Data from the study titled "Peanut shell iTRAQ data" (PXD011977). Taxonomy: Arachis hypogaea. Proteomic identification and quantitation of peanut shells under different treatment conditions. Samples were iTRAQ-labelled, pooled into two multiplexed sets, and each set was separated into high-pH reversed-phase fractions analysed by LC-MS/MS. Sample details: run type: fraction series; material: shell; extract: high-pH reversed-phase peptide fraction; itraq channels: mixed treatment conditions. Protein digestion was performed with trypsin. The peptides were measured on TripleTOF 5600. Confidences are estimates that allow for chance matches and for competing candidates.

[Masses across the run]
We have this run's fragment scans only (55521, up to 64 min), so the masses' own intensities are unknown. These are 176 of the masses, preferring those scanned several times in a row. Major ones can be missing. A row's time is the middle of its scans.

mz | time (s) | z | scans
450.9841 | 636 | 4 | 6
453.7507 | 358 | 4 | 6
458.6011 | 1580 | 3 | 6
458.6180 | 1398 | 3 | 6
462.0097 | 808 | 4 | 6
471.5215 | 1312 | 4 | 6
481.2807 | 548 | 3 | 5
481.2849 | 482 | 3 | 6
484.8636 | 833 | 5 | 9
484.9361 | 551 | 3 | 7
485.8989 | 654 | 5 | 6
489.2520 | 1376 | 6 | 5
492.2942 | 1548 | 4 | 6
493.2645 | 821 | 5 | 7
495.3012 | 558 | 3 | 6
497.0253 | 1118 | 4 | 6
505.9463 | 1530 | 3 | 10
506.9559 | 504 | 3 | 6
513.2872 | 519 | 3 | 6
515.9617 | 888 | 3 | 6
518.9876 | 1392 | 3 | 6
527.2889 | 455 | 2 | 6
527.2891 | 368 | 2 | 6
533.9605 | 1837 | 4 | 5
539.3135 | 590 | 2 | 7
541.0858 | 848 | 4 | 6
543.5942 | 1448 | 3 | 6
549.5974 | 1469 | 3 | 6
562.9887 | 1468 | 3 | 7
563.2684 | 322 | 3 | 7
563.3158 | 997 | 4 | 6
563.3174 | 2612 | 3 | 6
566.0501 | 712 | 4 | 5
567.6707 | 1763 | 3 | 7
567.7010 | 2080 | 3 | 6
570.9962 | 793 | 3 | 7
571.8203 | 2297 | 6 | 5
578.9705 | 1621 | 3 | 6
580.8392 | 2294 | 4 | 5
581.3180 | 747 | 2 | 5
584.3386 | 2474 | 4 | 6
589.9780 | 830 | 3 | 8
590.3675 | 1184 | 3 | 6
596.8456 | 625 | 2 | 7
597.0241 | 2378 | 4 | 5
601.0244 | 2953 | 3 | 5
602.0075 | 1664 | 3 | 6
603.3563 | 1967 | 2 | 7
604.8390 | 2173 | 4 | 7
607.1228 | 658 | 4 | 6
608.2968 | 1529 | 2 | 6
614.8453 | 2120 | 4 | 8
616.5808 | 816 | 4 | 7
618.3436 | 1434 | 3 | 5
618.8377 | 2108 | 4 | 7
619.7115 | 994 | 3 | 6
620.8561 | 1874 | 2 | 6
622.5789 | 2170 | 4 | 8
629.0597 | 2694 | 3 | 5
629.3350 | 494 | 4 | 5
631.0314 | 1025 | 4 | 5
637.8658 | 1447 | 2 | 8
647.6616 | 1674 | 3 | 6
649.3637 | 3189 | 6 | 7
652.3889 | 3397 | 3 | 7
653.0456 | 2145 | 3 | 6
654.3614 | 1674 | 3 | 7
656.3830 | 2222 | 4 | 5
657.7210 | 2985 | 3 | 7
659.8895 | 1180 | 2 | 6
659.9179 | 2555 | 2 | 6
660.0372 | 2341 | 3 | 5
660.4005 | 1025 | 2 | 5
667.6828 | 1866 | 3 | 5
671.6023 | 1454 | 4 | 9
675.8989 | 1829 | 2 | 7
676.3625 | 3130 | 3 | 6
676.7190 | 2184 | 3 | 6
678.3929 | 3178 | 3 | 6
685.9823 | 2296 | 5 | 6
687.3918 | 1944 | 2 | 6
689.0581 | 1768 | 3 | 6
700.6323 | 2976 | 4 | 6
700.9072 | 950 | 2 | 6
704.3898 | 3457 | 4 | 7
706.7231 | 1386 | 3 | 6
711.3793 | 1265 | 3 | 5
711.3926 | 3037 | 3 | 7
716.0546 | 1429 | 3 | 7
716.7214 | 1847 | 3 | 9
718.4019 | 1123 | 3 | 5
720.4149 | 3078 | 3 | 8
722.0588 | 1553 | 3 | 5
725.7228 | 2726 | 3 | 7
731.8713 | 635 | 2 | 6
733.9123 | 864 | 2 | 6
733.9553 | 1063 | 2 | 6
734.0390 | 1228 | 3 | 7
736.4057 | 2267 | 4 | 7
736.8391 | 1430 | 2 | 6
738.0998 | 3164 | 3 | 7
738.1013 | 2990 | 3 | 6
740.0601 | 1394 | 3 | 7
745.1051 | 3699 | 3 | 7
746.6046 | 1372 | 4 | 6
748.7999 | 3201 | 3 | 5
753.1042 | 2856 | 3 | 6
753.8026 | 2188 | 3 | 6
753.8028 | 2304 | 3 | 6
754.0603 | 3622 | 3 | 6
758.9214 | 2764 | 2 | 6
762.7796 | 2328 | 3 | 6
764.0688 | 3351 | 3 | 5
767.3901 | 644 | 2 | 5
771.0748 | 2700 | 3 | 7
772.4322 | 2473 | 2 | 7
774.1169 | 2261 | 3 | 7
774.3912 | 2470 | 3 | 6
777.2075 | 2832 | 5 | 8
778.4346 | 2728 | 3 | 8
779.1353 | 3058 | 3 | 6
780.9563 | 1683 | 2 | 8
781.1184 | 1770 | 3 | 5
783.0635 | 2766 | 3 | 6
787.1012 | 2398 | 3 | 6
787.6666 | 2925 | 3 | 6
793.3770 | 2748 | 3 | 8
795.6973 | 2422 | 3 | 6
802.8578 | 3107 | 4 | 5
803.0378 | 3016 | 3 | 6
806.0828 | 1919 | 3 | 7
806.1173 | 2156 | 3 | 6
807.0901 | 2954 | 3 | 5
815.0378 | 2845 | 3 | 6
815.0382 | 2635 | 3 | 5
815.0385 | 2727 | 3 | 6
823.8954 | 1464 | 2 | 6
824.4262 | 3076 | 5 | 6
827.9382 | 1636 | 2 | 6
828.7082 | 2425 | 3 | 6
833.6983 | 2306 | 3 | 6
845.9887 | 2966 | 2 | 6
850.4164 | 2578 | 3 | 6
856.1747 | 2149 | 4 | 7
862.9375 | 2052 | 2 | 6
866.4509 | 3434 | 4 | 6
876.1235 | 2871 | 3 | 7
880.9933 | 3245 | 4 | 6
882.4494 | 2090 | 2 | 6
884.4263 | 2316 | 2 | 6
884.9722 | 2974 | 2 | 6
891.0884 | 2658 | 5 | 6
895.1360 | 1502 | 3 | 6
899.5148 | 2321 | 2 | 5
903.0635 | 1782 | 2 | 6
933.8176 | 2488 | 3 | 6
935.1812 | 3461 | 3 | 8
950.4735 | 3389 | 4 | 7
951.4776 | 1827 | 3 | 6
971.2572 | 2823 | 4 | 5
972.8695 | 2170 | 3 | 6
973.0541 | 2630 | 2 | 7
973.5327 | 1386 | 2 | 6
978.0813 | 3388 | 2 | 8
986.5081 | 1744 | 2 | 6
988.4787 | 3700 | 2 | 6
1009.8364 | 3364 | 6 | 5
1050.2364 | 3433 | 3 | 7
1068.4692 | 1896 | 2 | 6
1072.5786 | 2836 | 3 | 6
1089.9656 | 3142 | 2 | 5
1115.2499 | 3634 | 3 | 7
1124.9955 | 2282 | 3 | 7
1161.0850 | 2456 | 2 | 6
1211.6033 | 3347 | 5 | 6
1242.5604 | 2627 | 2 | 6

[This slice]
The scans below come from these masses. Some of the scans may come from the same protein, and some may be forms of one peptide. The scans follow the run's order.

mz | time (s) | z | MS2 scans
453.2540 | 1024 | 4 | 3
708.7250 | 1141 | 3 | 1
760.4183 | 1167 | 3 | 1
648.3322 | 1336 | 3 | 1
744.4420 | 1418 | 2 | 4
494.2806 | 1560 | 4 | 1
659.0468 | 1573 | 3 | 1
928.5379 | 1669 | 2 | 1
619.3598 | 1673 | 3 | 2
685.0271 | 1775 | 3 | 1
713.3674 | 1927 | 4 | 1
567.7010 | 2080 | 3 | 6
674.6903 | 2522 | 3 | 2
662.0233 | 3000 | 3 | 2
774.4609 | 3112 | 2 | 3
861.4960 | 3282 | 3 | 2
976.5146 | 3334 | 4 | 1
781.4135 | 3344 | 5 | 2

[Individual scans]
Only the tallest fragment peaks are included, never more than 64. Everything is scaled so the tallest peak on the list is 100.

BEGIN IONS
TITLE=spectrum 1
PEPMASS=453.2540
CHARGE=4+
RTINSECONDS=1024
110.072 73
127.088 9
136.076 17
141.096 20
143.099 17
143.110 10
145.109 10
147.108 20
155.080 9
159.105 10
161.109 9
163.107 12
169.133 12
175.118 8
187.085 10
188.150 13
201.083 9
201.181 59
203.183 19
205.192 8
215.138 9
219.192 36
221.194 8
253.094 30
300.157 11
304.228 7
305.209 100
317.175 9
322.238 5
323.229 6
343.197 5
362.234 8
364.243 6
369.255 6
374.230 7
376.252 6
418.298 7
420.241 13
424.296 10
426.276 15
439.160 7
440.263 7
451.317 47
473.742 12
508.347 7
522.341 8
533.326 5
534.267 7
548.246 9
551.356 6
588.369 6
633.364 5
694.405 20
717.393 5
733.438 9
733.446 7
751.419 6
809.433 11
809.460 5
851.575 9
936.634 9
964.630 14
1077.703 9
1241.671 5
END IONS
Assignment: [+304.2054]-FVEAIHN[+0.9840]GEGK[+304.2054], 99%
Protein: pyruvate decarboxylase (Ahy_A10g051169, A0A445BBS5)
Peaks accounted for: 110.07 = imm(H), 300.16 = internal VEA, 439.16 = internal HN[+0.9840]GE, 451.32 = y1+, 473.74 = y6++, 508.35 = y2+, 551.36 = b2+, 694.41 = y4+, 751.42 = b4+, 809.43 = y5+

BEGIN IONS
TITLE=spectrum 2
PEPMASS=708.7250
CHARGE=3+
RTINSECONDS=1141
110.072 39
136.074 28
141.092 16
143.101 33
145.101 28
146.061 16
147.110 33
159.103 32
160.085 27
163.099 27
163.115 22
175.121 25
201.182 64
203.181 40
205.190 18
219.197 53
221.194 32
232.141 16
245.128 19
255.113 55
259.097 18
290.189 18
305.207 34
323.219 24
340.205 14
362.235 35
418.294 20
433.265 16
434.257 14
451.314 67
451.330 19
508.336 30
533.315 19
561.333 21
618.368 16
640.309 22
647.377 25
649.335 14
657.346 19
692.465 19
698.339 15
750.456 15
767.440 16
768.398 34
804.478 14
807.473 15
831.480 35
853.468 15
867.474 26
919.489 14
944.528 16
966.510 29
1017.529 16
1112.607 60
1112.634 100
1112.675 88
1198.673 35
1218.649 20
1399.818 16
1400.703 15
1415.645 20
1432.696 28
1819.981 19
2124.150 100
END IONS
Assignment: [+304.2054]-GYDQVVHDVDLQK[+304.2054], 99%
Protein: 1-deoxy-D-xylulose-5-phosphate synthase (Ahy_B03g062859, A0A444ZVQ2)
Peaks accounted for: 110.07 = imm(H), 136.07 = imm(Y), 290.19 = y2++, 362.24 = b1+, 451.31 = y1+, 640.31 = b3+, 692.47 = y3+, 768.40 = b4+, 807.47 = y4+, 966.51 = b6+, 1415.65 = b10-NH3+, 1432.70 = b10+, 2124.15 = prec+

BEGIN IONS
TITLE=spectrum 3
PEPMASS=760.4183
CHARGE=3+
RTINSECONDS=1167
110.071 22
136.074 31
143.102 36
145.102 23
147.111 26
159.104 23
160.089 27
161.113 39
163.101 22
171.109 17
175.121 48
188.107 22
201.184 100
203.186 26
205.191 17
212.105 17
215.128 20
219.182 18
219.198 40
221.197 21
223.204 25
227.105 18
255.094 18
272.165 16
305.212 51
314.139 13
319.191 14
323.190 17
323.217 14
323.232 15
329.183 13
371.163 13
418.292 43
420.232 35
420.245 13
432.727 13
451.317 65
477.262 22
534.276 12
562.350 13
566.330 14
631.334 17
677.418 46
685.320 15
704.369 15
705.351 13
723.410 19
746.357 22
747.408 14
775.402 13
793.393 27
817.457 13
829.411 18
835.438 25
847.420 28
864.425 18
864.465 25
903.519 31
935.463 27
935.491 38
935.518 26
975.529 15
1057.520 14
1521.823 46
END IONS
Assignment: [+304.2054]-NDSTAAAIGASLPEPEK[+304.2054], 90%
Protein: Transcription factor CBF/NF-Y/archaeal histone domain-containing protein (Ahy_B08g089874, A0A444XZ29)
Peaks accounted for: 305.21 = cleaved tag, 451.32 = y1+, 534.28 = b2+, 562.35 = y2-H2O+, 677.42 = y3+, 775.40 = b5-H2O+, 793.39 = b5+, 847.42 = b6-NH3+, 864.43 = b6+, 864.47 = y15-H2O++, 903.52 = y5+, 935.46 = b7+

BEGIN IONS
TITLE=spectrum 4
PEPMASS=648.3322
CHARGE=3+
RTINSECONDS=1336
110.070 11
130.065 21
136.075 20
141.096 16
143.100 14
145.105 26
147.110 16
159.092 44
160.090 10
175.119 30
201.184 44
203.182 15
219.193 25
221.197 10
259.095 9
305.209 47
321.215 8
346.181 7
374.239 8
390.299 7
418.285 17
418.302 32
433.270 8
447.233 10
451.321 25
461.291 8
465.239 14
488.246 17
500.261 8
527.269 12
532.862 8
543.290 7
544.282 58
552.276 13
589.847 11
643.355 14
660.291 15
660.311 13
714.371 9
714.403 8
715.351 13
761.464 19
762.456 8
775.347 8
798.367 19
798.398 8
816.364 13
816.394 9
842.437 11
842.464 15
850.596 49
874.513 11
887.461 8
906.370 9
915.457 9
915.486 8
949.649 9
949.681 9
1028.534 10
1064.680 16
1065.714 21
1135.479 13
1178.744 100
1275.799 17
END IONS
Assignment: [+304.2054]-C[+57.0215]SYTVWGAAVPTGGGR, 99%
Protein: Thaumatin-like protein (Ahy_B03g064030, A0A444ZYH2)
Peaks accounted for: 136.08 = imm(Y), 159.09 = imm(W), 175.12 = y1+, 346.18 = y4+, 447.23 = y5+, 465.24 = b1+, 544.28 = y6+, 552.28 = b2+, 643.36 = y7+, 714.40 = y8+, 715.35 = b3+, 798.37 = b4-H2O+, 816.39 = b4+, 842.44 = y10+, 887.46 = a5+, 915.46 = b5+, 1028.53 = y11+

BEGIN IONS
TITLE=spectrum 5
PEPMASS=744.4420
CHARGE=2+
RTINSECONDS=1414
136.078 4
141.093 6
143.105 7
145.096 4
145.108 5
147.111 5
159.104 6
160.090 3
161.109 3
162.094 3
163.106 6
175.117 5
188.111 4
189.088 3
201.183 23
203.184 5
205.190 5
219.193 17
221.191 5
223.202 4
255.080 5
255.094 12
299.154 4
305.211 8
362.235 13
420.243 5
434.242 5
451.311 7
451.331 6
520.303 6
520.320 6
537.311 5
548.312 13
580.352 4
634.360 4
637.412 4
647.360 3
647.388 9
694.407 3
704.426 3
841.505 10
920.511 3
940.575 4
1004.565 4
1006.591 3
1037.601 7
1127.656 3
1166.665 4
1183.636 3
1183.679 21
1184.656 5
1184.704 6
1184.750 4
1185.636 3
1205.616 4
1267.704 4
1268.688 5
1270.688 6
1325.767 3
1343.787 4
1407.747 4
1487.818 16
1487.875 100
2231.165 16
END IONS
Assignment: [+304.2054]-GWVGFSVK[+304.2054], 90%
Protein: starch synthase (Ahy_B10g105501, A0A444X849)
Peaks accounted for: 305.21 = cleaved tag, 362.24 = b1+, 451.31 = y1+, 520.32 = a2+, 548.31 = b2+, 637.41 = y3+, 647.39 = b3+, 841.51 = y5+, 940.58 = y6+, 1487.88 = prec+

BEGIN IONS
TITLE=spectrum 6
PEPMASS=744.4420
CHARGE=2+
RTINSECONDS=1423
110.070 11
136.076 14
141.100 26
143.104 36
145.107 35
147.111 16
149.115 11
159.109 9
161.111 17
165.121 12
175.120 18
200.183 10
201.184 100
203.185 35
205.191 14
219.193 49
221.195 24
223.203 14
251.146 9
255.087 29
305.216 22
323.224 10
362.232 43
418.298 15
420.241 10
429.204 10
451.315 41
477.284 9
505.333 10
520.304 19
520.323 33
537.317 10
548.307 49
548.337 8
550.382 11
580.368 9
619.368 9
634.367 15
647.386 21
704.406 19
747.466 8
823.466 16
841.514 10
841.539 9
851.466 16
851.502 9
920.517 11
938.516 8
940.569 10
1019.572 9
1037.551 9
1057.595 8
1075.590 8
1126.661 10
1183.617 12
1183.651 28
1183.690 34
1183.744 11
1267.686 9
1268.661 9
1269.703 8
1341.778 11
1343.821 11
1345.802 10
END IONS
The same precursor as scan 5 and at about the same time. Shared peaks include that scan's b1+, b2+, b3+, y1+, y5+ and y6+.
Assignment: [+304.2054]-GWVGFSVK[+304.2054], 99%
Protein: starch synthase (Ahy_B10g105501, A0A444X849)
Peaks accounted for: 362.23 = b1+, 451.32 = y1+, 520.32 = a2+, 548.31 = b2+, 550.38 = y2+, 647.39 = b3+, 704.41 = b4+, 841.51 = y5+, 851.47 = b5+, 938.52 = b6+, 940.57 = y6+, 1019.57 = b7-H2O+, 1126.66 = y7+

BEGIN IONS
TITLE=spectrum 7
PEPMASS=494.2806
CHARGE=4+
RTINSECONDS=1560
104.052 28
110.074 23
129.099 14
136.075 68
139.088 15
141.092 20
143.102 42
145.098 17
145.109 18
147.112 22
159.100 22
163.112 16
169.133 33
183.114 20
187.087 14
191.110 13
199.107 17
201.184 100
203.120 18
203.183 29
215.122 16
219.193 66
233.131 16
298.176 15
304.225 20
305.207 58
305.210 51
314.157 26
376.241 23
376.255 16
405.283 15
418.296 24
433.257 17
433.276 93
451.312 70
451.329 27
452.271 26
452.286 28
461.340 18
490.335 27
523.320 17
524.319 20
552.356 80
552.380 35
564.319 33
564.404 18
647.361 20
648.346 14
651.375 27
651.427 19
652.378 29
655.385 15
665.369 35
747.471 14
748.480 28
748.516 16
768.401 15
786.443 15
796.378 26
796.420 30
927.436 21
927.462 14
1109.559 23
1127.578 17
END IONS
Assignment: [+304.2054]-QMTMMVTVPVTK[+304.2054], 99%
Protein: Enhancer of mRNA-decapping protein 4 WD40 repeat region domain-containing protein (Ahy_B01g051986, A0A445ANH3)
Peaks accounted for: 104.05 = imm(M), 298.18 = internal TVP, 405.28 = a1+, 433.28 = b1+, 451.31 = y1+, 552.36 = y2+, 564.32 = b2+, 647.36 = b3-H2O+, 651.43 = y3+, 655.39 = y9++, 665.37 = b3+, 748.48 = y4+, 927.44 = b5+, 1109.56 = b7-H2O+, 1127.58 = b7+

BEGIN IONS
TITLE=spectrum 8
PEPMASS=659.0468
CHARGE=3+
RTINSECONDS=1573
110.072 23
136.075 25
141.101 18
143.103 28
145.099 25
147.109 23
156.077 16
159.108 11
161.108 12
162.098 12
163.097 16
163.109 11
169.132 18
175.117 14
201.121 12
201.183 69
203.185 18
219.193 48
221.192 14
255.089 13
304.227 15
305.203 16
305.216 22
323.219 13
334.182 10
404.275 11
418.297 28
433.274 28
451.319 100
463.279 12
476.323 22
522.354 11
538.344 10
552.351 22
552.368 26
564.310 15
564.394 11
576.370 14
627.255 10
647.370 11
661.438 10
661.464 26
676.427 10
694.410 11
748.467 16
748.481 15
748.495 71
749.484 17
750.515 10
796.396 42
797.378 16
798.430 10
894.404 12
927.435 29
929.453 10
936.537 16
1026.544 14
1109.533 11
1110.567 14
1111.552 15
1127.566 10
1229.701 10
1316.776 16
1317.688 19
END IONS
Assignment: [+304.2054]-QMTMMVTVPVTK[+304.2054] picked at isotope +1, 99%
Protein: Enhancer of mRNA-decapping protein 4 WD40 repeat region domain-containing protein (Ahy_B01g051986, A0A445ANH3)
Peaks accounted for: 433.27 = b1+, 451.32 = y1+, 552.37 = y2+, 564.31 = b2+, 748.48 = y4+, 749.48 = y4+ isotope, 796.40 = b4+, 927.44 = b5+, 1109.53 = b7-H2O+, 1127.57 = b7+

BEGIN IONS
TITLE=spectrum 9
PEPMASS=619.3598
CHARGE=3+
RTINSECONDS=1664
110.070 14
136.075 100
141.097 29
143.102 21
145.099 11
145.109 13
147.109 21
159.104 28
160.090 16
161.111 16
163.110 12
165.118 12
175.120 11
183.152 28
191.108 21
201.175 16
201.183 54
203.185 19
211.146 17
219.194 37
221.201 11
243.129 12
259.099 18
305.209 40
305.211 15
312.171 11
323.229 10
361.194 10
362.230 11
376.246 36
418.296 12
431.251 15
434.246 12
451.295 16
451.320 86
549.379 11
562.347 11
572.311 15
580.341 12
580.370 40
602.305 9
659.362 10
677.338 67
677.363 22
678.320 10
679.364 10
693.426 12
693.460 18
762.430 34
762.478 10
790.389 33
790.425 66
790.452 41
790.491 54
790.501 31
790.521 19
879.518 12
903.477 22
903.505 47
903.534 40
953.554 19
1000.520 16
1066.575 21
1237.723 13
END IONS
Assignment: [+304.2054]-AEDGILYPLEK[+304.2054], 99%
Protein: FACT complex subunit SSRP1 (Ahy_B10g105445, A0A444X808)
Peaks accounted for: 136.08 = imm(Y), 305.21 = cleaved tag, 376.25 = b1+, 451.32 = y1+, 562.35 = y2-H2O+, 580.37 = y2+, 602.31 = b3-H2O+, 677.34 = b4+, 762.43 = a5+, 790.43 = b5+, 790.50 = y4+, 903.51 = b6+, 953.55 = y5+, 1066.58 = b7+

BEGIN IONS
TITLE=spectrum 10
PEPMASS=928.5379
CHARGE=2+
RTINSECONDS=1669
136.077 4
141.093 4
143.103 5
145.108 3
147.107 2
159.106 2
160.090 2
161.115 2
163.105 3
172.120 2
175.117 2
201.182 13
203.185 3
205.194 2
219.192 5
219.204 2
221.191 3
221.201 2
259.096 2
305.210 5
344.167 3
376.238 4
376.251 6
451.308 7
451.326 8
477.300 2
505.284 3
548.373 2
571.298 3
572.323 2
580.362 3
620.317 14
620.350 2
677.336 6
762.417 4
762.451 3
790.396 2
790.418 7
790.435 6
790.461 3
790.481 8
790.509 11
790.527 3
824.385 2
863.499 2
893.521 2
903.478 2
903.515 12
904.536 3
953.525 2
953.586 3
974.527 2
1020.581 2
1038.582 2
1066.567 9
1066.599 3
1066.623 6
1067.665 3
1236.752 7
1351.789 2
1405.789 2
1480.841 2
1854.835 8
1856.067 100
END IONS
Same neutral mass as scan 9, at another charge and at about the same time. The peaks in common include that scan's b1+, b4+, b5+, b6+, b7+, y1+, y2+ and y4+.
Assignment: [+304.2054]-AEDGILYPLEK[+304.2054], 99%
Protein: FACT complex subunit SSRP1 (Ahy_B10g105445, A0A444X808)
Peaks accounted for: 136.08 = imm(Y), 376.25 = b1+, 451.33 = y1+, 477.30 = a2+, 505.28 = b2+, 580.36 = y2+, 620.32 = b3+, 677.34 = b4+, 790.42 = b5+, 790.51 = y4+, 903.52 = b6+, 1038.58 = a7+, 1066.57 = b7+, 1236.75 = y8+, 1351.79 = y9+, 1480.84 = y10+, 1856.07 = prec+

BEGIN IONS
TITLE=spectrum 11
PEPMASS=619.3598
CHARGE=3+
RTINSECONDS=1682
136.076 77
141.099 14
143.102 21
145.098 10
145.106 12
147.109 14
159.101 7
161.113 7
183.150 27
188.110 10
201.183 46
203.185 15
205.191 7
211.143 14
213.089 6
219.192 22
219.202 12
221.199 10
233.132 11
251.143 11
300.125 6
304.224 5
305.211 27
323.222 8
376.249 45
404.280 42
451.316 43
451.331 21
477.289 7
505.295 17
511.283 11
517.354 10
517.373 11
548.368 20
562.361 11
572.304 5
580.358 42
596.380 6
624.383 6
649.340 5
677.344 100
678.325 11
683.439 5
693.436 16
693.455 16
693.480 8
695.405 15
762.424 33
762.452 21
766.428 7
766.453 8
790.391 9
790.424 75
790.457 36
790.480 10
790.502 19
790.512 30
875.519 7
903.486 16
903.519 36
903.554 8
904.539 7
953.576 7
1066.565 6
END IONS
The same precursor as scan 9 and at about the same time. The peaks in common include scan 9's b1+, b4+, b5+, b6+, b7+, y1+, y2+ and y4+.
Assignment: [+304.2054]-AEDGILYPLEK[+304.2054], 99%
Protein: FACT complex subunit SSRP1 (Ahy_B10g105445, A0A444X808)
Peaks accounted for: 136.08 = imm(Y), 183.15 = internal PL-CO, 211.14 = internal PL, 305.21 = cleaved tag, 376.25 = b1+, 451.32 = y1+, 477.29 = y5++, 505.30 = b2+, 562.36 = y2-H2O+, 580.36 = y2+, 677.34 = b4+, 693.44 = y3+, 790.42 = b5+, 790.50 = y4+, 875.52 = a6+, 903.52 = b6+, 953.58 = y5+, 1066.57 = b7+

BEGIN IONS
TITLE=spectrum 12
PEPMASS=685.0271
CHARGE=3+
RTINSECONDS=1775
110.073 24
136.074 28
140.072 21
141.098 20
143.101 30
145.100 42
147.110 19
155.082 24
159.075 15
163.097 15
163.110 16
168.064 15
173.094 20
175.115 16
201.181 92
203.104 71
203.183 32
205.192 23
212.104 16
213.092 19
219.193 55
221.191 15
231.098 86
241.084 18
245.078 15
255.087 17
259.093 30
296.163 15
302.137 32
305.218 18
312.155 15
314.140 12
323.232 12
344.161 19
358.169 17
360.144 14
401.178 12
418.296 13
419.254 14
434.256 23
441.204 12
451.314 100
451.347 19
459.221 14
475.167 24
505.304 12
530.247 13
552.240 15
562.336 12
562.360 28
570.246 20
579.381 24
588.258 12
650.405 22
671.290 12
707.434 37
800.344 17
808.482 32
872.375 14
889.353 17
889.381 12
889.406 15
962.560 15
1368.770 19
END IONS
Assignment: TEEDLTEAIATATGAQK[+304.2054], 99%
Protein: pyruvate decarboxylase (Ahy_A10g051169, A0A445BBS5)
Peaks accounted for: 203.10 = a2+, 231.10 = b2+, 302.14 = internal TEA, 360.14 = b3+, 451.31 = y1+, 475.17 = b4+, 562.36 = y2-NH3+, 570.25 = b5-H2O+, 579.38 = y2+, 588.26 = b5+, 650.41 = y3+, 671.29 = b6-H2O+, 707.43 = y4+, 800.34 = b7-H2O+, 808.48 = y5+, 889.38 = b8+, 962.56 = y7-H2O+

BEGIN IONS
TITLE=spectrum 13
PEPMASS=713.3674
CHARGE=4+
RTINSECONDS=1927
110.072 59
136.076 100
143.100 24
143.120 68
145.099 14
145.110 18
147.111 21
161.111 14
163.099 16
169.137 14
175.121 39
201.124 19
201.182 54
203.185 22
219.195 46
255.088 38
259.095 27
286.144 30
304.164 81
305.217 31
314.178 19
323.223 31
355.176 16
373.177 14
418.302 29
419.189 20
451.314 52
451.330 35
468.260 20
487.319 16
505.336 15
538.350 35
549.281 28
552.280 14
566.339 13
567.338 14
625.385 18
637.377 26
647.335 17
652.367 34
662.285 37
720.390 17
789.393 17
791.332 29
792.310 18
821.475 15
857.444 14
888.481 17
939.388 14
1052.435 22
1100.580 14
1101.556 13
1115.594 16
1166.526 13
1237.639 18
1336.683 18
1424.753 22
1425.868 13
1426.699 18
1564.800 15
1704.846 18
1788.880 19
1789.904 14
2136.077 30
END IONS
Assignment: [+304.2054]-EDVHSVEHVLDSAAQEYADK[+304.2054], 90%
Protein: V-type proton ATPase subunit E (Ahy_B09g095480, A0A444XE77)
Peaks accounted for: 110.07 = imm(H), 136.08 = imm(Y), 451.31 = y1+, 549.28 = b2+, 566.34 = y2+, 637.38 = y3+, 1336.68 = b9+, 1564.80 = b11+, 1704.85 = b13-H2O+

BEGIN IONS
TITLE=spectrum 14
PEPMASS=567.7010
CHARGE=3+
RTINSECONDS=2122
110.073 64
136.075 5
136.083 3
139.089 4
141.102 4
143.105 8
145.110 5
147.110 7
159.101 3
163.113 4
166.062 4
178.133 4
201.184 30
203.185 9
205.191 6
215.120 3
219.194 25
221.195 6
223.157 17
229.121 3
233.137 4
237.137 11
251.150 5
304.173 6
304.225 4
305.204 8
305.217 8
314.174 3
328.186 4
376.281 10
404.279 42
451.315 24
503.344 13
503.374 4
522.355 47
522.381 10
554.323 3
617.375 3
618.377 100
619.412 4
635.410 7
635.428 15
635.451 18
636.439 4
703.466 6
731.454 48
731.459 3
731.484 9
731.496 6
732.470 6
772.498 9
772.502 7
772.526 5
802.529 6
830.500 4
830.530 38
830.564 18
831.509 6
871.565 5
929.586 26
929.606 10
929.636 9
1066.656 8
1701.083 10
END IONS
Assignment: [+304.2054]-VVDLVVHIAK[+304.2054], 99%
Protein: Glyceraldehyde-3-phosphate dehydrogenase (Ahy_B08g088981, A0A444XWG6)
Peaks accounted for: 110.07 = imm(H), 223.16 = internal HI-CO, 251.15 = internal HI, 328.19 = internal VDL, 376.28 = a1+, 404.28 = b1+, 451.32 = y1+, 503.34 = b2+, 522.36 = y2+, 618.38 = b3+, 635.43 = y3+, 703.47 = a4+, 731.46 = b4+, 772.50 = y4+, 802.53 = a5+, 830.53 = b5+, 871.57 = y5+, 929.61 = b6+, 1066.66 = b7+, 1701.08 = prec+

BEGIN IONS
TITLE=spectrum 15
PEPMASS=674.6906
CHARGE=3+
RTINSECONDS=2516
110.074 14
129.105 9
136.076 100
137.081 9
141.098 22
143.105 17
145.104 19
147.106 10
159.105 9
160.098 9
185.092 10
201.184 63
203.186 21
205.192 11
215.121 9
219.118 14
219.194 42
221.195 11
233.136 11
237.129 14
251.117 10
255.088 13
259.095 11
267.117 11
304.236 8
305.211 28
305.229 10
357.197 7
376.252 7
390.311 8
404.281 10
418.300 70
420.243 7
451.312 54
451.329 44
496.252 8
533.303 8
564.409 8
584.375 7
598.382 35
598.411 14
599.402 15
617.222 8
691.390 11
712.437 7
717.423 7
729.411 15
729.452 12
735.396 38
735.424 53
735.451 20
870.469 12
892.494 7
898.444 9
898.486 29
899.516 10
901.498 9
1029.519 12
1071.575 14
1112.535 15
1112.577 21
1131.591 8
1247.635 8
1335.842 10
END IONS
Assignment: [+304.2054]-ITTDYMTYMFK[+304.2054], 99%
Protein: Glyceraldehyde-3-phosphate dehydrogenase (Ahy_B08g088981, A0A444XWG6)
Peaks accounted for: 136.08 = imm(Y), 137.08 = imm(Y) isotope, 305.21 = cleaved tag, 418.30 = b1+, 451.31 = y1+, 598.38 = y2+, 735.42 = b4+, 892.49 = y4+, 898.49 = b5+, 1029.52 = b6+, 1112.58 = b7-H2O+

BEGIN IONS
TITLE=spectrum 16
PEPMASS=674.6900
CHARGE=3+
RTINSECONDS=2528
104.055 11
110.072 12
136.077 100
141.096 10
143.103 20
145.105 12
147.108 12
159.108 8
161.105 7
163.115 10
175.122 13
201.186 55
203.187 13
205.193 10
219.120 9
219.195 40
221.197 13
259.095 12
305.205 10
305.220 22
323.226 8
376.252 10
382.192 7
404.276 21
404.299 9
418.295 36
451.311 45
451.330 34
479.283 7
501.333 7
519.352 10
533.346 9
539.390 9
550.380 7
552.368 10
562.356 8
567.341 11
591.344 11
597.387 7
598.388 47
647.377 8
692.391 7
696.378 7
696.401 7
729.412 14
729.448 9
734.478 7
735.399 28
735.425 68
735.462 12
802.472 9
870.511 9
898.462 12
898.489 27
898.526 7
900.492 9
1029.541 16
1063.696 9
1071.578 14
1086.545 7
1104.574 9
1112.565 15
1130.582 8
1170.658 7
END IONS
The same precursor as scan 15 and at about the same time. Shared peaks include scan 15's b1+, b4+, b5+, b6+, y1+ and y2+.
Assignment: [+304.2054]-ITTDYMTYMFK[+304.2054], 99%
Protein: Glyceraldehyde-3-phosphate dehydrogenase (Ahy_B08g088981, A0A444XWG6)
Peaks accounted for: 104.06 = imm(M), 136.08 = imm(Y), 418.30 = b1+, 451.31 = y1+, 501.33 = b2-H2O+, 519.35 = b2+, 598.39 = y2+, 735.43 = b4+, 898.49 = b5+, 1029.54 = b6+, 1112.57 = b7-H2O+, 1130.58 = b7+

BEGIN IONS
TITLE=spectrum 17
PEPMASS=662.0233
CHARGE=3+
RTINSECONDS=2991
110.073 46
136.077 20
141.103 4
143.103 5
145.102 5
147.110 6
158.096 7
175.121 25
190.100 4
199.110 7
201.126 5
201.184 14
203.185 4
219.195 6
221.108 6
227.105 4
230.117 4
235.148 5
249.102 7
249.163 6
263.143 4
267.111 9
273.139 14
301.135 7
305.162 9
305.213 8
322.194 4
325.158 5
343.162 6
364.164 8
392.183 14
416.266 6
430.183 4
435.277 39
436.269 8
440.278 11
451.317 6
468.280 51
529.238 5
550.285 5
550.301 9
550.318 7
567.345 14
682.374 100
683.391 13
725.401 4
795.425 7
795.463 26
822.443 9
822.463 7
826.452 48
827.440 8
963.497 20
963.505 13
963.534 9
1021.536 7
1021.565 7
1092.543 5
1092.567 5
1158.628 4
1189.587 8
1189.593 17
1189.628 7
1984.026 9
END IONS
Assignment: [+304.2054]-YVDLPEHYLDLFR, 99%
Protein: starch synthase (Ahy_B10g105501, A0A444X849)
Peaks accounted for: 110.07 = imm(H), 136.08 = imm(Y), 158.10 = y1-NH3+, 175.12 = y1+, 199.11 = internal PE-CO, 227.11 = internal PE, 249.10 = internal EH-H2O, 267.11 = internal EH, 305.16 = y2-NH3+, 305.21 = cleaved tag, 322.19 = y2+, 364.16 = internal PEH, 392.18 = internal YLD, 435.28 = y3+, 440.28 = a1+, 468.28 = b1+, 550.30 = y4+, 567.35 = b2+, 682.37 = b3+, 795.46 = b4+, 826.45 = y6+, 963.51 = y7+, 1021.57 = b6+, 1092.54 = y8+, 1158.63 = b7+, 1189.59 = y9+

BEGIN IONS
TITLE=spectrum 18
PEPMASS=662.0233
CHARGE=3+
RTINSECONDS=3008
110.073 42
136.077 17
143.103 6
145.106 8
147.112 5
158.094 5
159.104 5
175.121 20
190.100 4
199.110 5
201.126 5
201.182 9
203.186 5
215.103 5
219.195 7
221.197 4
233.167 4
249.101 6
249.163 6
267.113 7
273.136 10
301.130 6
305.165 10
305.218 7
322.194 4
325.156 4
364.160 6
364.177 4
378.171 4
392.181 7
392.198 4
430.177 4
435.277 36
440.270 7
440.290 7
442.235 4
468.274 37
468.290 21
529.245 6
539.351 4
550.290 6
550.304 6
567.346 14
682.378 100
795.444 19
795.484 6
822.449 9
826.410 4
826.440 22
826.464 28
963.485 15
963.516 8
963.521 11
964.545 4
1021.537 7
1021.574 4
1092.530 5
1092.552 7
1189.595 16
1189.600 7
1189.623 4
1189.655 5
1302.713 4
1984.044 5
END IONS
The same precursor as scan 17 and at about the same time. Shared peaks include scan 17's b3+, y1+, y3+, y4+, y6+, y7+, y8+ and y9+.
Assignment: [+304.2054]-YVDLPEHYLDLFR, 99%
Protein: starch synthase (Ahy_B10g105501, A0A444X849)
Peaks accounted for: 110.07 = imm(H), 136.08 = imm(Y), 158.09 = y1-NH3+, 175.12 = y1+, 215.10 = internal VD, 273.14 = internal HY-CO, 301.13 = internal HY, 305.17 = y2-NH3+, 364.16 = internal PEH, 392.18 = internal YLD, 435.28 = y3+, 440.29 = a1+, 468.27 = b1+, 529.25 = internal HYLD, 539.35 = a2+, 550.30 = y4+, 567.35 = b2+, 682.38 = b3+, 795.44 = b4+, 826.44 = y6+, 963.52 = y7+, 1021.54 = b6+, 1092.55 = y8+, 1189.60 = y9+, 1984.04 = prec+

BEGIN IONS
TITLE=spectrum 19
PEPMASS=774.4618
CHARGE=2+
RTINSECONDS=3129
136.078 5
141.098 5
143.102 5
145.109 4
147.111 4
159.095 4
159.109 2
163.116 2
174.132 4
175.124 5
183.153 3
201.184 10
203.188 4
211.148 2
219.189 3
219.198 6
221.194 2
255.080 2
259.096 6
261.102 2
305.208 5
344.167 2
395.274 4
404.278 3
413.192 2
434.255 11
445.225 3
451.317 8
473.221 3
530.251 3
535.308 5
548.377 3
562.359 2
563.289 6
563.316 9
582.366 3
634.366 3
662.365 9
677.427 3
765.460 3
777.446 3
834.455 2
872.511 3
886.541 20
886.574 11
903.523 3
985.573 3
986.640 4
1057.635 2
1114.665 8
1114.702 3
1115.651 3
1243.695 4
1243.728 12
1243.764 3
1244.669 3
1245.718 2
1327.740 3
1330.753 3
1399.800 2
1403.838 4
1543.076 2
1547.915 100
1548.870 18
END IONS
Assignment: [+304.2054]-EEVPILAFIGR, 99%
Protein: starch synthase (Ahy_B10g105501, A0A444X849)
Peaks accounted for: 434.26 = b1+, 535.31 = a2+, 563.29 = b2+, 634.37 = a3+, 662.37 = b3+, 765.46 = prec-H2O++, 872.51 = b5+, 886.54 = y8+, 985.57 = b6+, 1114.67 = y10+, 1547.92 = prec+

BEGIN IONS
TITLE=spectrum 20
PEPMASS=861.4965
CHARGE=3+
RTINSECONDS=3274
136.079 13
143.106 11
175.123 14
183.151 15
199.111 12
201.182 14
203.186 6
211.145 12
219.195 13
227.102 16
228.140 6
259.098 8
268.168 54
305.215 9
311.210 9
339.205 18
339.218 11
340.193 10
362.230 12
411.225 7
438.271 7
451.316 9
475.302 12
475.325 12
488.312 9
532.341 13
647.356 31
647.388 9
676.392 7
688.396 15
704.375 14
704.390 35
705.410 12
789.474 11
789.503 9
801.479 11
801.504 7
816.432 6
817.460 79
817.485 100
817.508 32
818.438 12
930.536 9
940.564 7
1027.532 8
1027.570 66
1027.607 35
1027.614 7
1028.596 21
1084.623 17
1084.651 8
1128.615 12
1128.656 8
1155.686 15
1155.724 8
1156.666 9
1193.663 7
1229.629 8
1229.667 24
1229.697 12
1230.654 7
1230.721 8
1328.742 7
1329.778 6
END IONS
Assignment: [+304.2054]-GIGN[+0.9840]GIPLGAVVTTPEIAEVLTR, 99%
Protein: alanine--glyoxylate transaminase (Ahy_B02g061478, A0A445AL94)
Peaks accounted for: 211.15 = internal IP, 227.10 = internal PE, 362.23 = b1+, 411.23 = internal PEIA, 438.27 = internal PLGAV, 475.33 = b2+, 488.31 = y4+, 532.34 = b3+, 647.36 = b4+, 676.39 = a5+, 688.40 = y6+, 704.39 = b5+, 705.41 = y13-H2O++, 789.47 = a6+, 801.48 = y7+, 817.46 = b6+, 930.54 = y8+, 1027.57 = y9+, 1027.61 = b8+, 1084.62 = b9+, 1128.62 = y10+, 1155.69 = b10+, 1229.67 = y11+, 1328.74 = y12+

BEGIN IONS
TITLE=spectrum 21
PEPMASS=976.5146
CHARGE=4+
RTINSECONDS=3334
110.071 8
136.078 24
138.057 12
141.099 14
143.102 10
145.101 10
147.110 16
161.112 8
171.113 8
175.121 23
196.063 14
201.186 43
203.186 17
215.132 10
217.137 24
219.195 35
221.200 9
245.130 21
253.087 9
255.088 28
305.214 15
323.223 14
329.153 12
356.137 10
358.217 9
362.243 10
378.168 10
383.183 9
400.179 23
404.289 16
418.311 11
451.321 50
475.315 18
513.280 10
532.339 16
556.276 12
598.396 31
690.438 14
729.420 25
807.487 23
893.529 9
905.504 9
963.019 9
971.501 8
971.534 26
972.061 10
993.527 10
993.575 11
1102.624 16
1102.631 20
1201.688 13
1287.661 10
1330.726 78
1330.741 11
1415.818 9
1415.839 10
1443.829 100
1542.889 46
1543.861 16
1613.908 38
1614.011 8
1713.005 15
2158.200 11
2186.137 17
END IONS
Assignment: [+304.2054]-VALQRDDVELVAVNDPFITTDYMTYMFK[+304.2054], 99%
Protein: Glyceraldehyde-3-phosphate dehydrogenase (Ahy_B08g088981, A0A444XWG6)
Peaks accounted for: 136.08 = imm(Y), 171.11 = internal VA, 245.13 = internal PF, 305.21 = cleaved tag, 358.22 = internal PFI, 404.29 = b1+, 451.32 = y1+, 475.32 = b2+, 513.28 = internal LQRD, 598.40 = y2+, 729.42 = y3+, 905.50 = b14-NH3++, 963.02 = b15-NH3++, 971.53 = b15++, 993.53 = y5+, 1102.62 = b7+, 1201.69 = b8+, 1287.66 = y7+, 1330.73 = b9+, 1415.82 = a10+, 1443.83 = b10+, 1542.89 = b11+, 1613.91 = b12+, 1713.01 = b13+, 2158.20 = a17+, 2186.14 = b17+

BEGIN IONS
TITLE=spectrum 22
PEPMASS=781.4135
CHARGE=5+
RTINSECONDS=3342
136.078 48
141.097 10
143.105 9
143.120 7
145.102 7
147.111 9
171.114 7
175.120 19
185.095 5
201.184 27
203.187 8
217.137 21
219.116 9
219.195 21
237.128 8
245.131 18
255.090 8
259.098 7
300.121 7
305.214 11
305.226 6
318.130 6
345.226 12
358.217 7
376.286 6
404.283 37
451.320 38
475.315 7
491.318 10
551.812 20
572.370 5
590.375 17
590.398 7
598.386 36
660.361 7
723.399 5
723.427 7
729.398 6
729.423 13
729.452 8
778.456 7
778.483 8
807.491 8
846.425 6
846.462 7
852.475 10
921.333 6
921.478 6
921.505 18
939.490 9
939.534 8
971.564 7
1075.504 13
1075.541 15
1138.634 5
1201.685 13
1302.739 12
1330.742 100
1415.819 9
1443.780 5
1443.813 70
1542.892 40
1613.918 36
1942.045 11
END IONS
The same neutral mass as scan 21, at another charge and at about the same time. Shared peaks include scan 21's b8+, b9+, b10+, b11+, b12+, y1+, y2+ and y3+.
Assignment: [+304.2054]-VALQRDDVELVAVNDPFITTDYMTYMFK[+304.2054], 90%
Protein: Glyceraldehyde-3-phosphate dehydrogenase (Ahy_B08g088981, A0A444XWG6)
Peaks accounted for: 136.08 = imm(Y), 143.12 = internal VA-CO, 171.11 = internal VA, 245.13 = internal PF, 300.12 = internal TTD-H2O, 305.21 = cleaved tag, 318.13 = internal TTD, 376.29 = a1+, 404.28 = b1+, 451.32 = y1+, 475.32 = b2+, 551.81 = b7++, 598.39 = y2+, 729.42 = y3+, 1201.69 = b8+, 1302.74 = a9+, 1330.74 = b9+, 1415.82 = a10+, 1443.81 = b10+, 1542.89 = b11+, 1613.92 = b12+, 1942.05 = b15+

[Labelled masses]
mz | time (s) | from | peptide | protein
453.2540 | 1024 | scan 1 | [+304.2054]-FVEAIHN[+0.9840]GEGK[+304.2054] | pyruvate decarboxylase (A0A445BBS5)
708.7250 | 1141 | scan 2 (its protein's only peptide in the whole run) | [+304.2054]-GYDQVVHDVDLQK[+304.2054] | 1-deoxy-D-xylulose-5-phosphate synthase (A0A444ZVQ2) (rests on one peptide)
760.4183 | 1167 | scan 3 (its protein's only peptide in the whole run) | [+304.2054]-NDSTAAAIGASLPEPEK[+304.2054] | Transcription factor CBF/NF-Y/archaeal histone domain-containing protein (A0A444XZ29) (rests on one peptide)
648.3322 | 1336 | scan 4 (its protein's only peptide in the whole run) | [+304.2054]-C[+57.0215]SYTVWGAAVPTGGGR | Thaumatin-like protein (A0A444ZYH2) (rests on one peptide)
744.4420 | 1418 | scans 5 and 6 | [+304.2054]-GWVGFSVK[+304.2054] | starch synthase (A0A444X849)
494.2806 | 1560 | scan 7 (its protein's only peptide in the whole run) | [+304.2054]-QMTMMVTVPVTK[+304.2054] | Enhancer of mRNA-decapping protein 4 WD40 repeat region domain-containing protein (A0A445ANH3) (rests on one peptide)
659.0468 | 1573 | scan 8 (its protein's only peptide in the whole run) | [+304.2054]-QMTMMVTVPVTK[+304.2054] picked at isotope +1 | Enhancer of mRNA-decapping protein 4 WD40 repeat region domain-containing protein (A0A445ANH3) (rests on one peptide)
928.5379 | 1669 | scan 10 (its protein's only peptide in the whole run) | [+304.2054]-AEDGILYPLEK[+304.2054] | FACT complex subunit SSRP1 (A0A444X808) (rests on one peptide)
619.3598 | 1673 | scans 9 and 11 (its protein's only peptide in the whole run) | [+304.2054]-AEDGILYPLEK[+304.2054] | FACT complex subunit SSRP1 (A0A444X808) (rests on one peptide)
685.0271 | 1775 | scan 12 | TEEDLTEAIATATGAQK[+304.2054] | pyruvate decarboxylase (A0A445BBS5)
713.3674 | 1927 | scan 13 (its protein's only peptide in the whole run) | [+304.2054]-EDVHSVEHVLDSAAQEYADK[+304.2054] | V-type proton ATPase subunit E (A0A444XE77) (rests on one peptide)
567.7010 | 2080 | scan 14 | [+304.2054]-VVDLVVHIAK[+304.2054] | Glyceraldehyde-3-phosphate dehydrogenase (A0A444XWG6)
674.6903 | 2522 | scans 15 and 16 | [+304.2054]-ITTDYMTYMFK[+304.2054] | Glyceraldehyde-3-phosphate dehydrogenase (A0A444XWG6)
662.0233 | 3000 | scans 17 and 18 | [+304.2054]-YVDLPEHYLDLFR | starch synthase (A0A444X849)
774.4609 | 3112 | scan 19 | [+304.2054]-EEVPILAFIGR | starch synthase (A0A444X849)
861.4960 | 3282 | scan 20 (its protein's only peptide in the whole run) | [+304.2054]-GIGN[+0.9840]GIPLGAVVTTPEIAEVLTR | alanine--glyoxylate transaminase (A0A445AL94) (rests on one peptide)
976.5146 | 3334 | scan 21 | [+304.2054]-VALQRDDVELVAVNDPFITTDYMTYMFK[+304.2054] | Glyceraldehyde-3-phosphate dehydrogenase (A0A444XWG6)
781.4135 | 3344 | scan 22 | [+304.2054]-VALQRDDVELVAVNDPFITTDYMTYMFK[+304.2054] | Glyceraldehyde-3-phosphate dehydrogenase (A0A444XWG6)

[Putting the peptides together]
- Scans 1 and 12: 2 peptides of pyruvate decarboxylase (Ahy_A10g051169, A0A445BBS5). These scans cover residues 503-513 and 521-537 of its 574 residues.
- Scans 5, 6, 17, 18 and 19: 3 peptides of starch synthase (Ahy_B10g105501, A0A444X849). These scans cover residues 454-466, 574-584 and 635-642 of its 762 residues.
- Scans 14, 15, 16, 21 and 22: 3 peptides of Glyceraldehyde-3-phosphate dehydrogenase (Ahy_B08g088981, A0A444XWG6). These scans cover residues 21-48 and 326-335 of its 336 residues.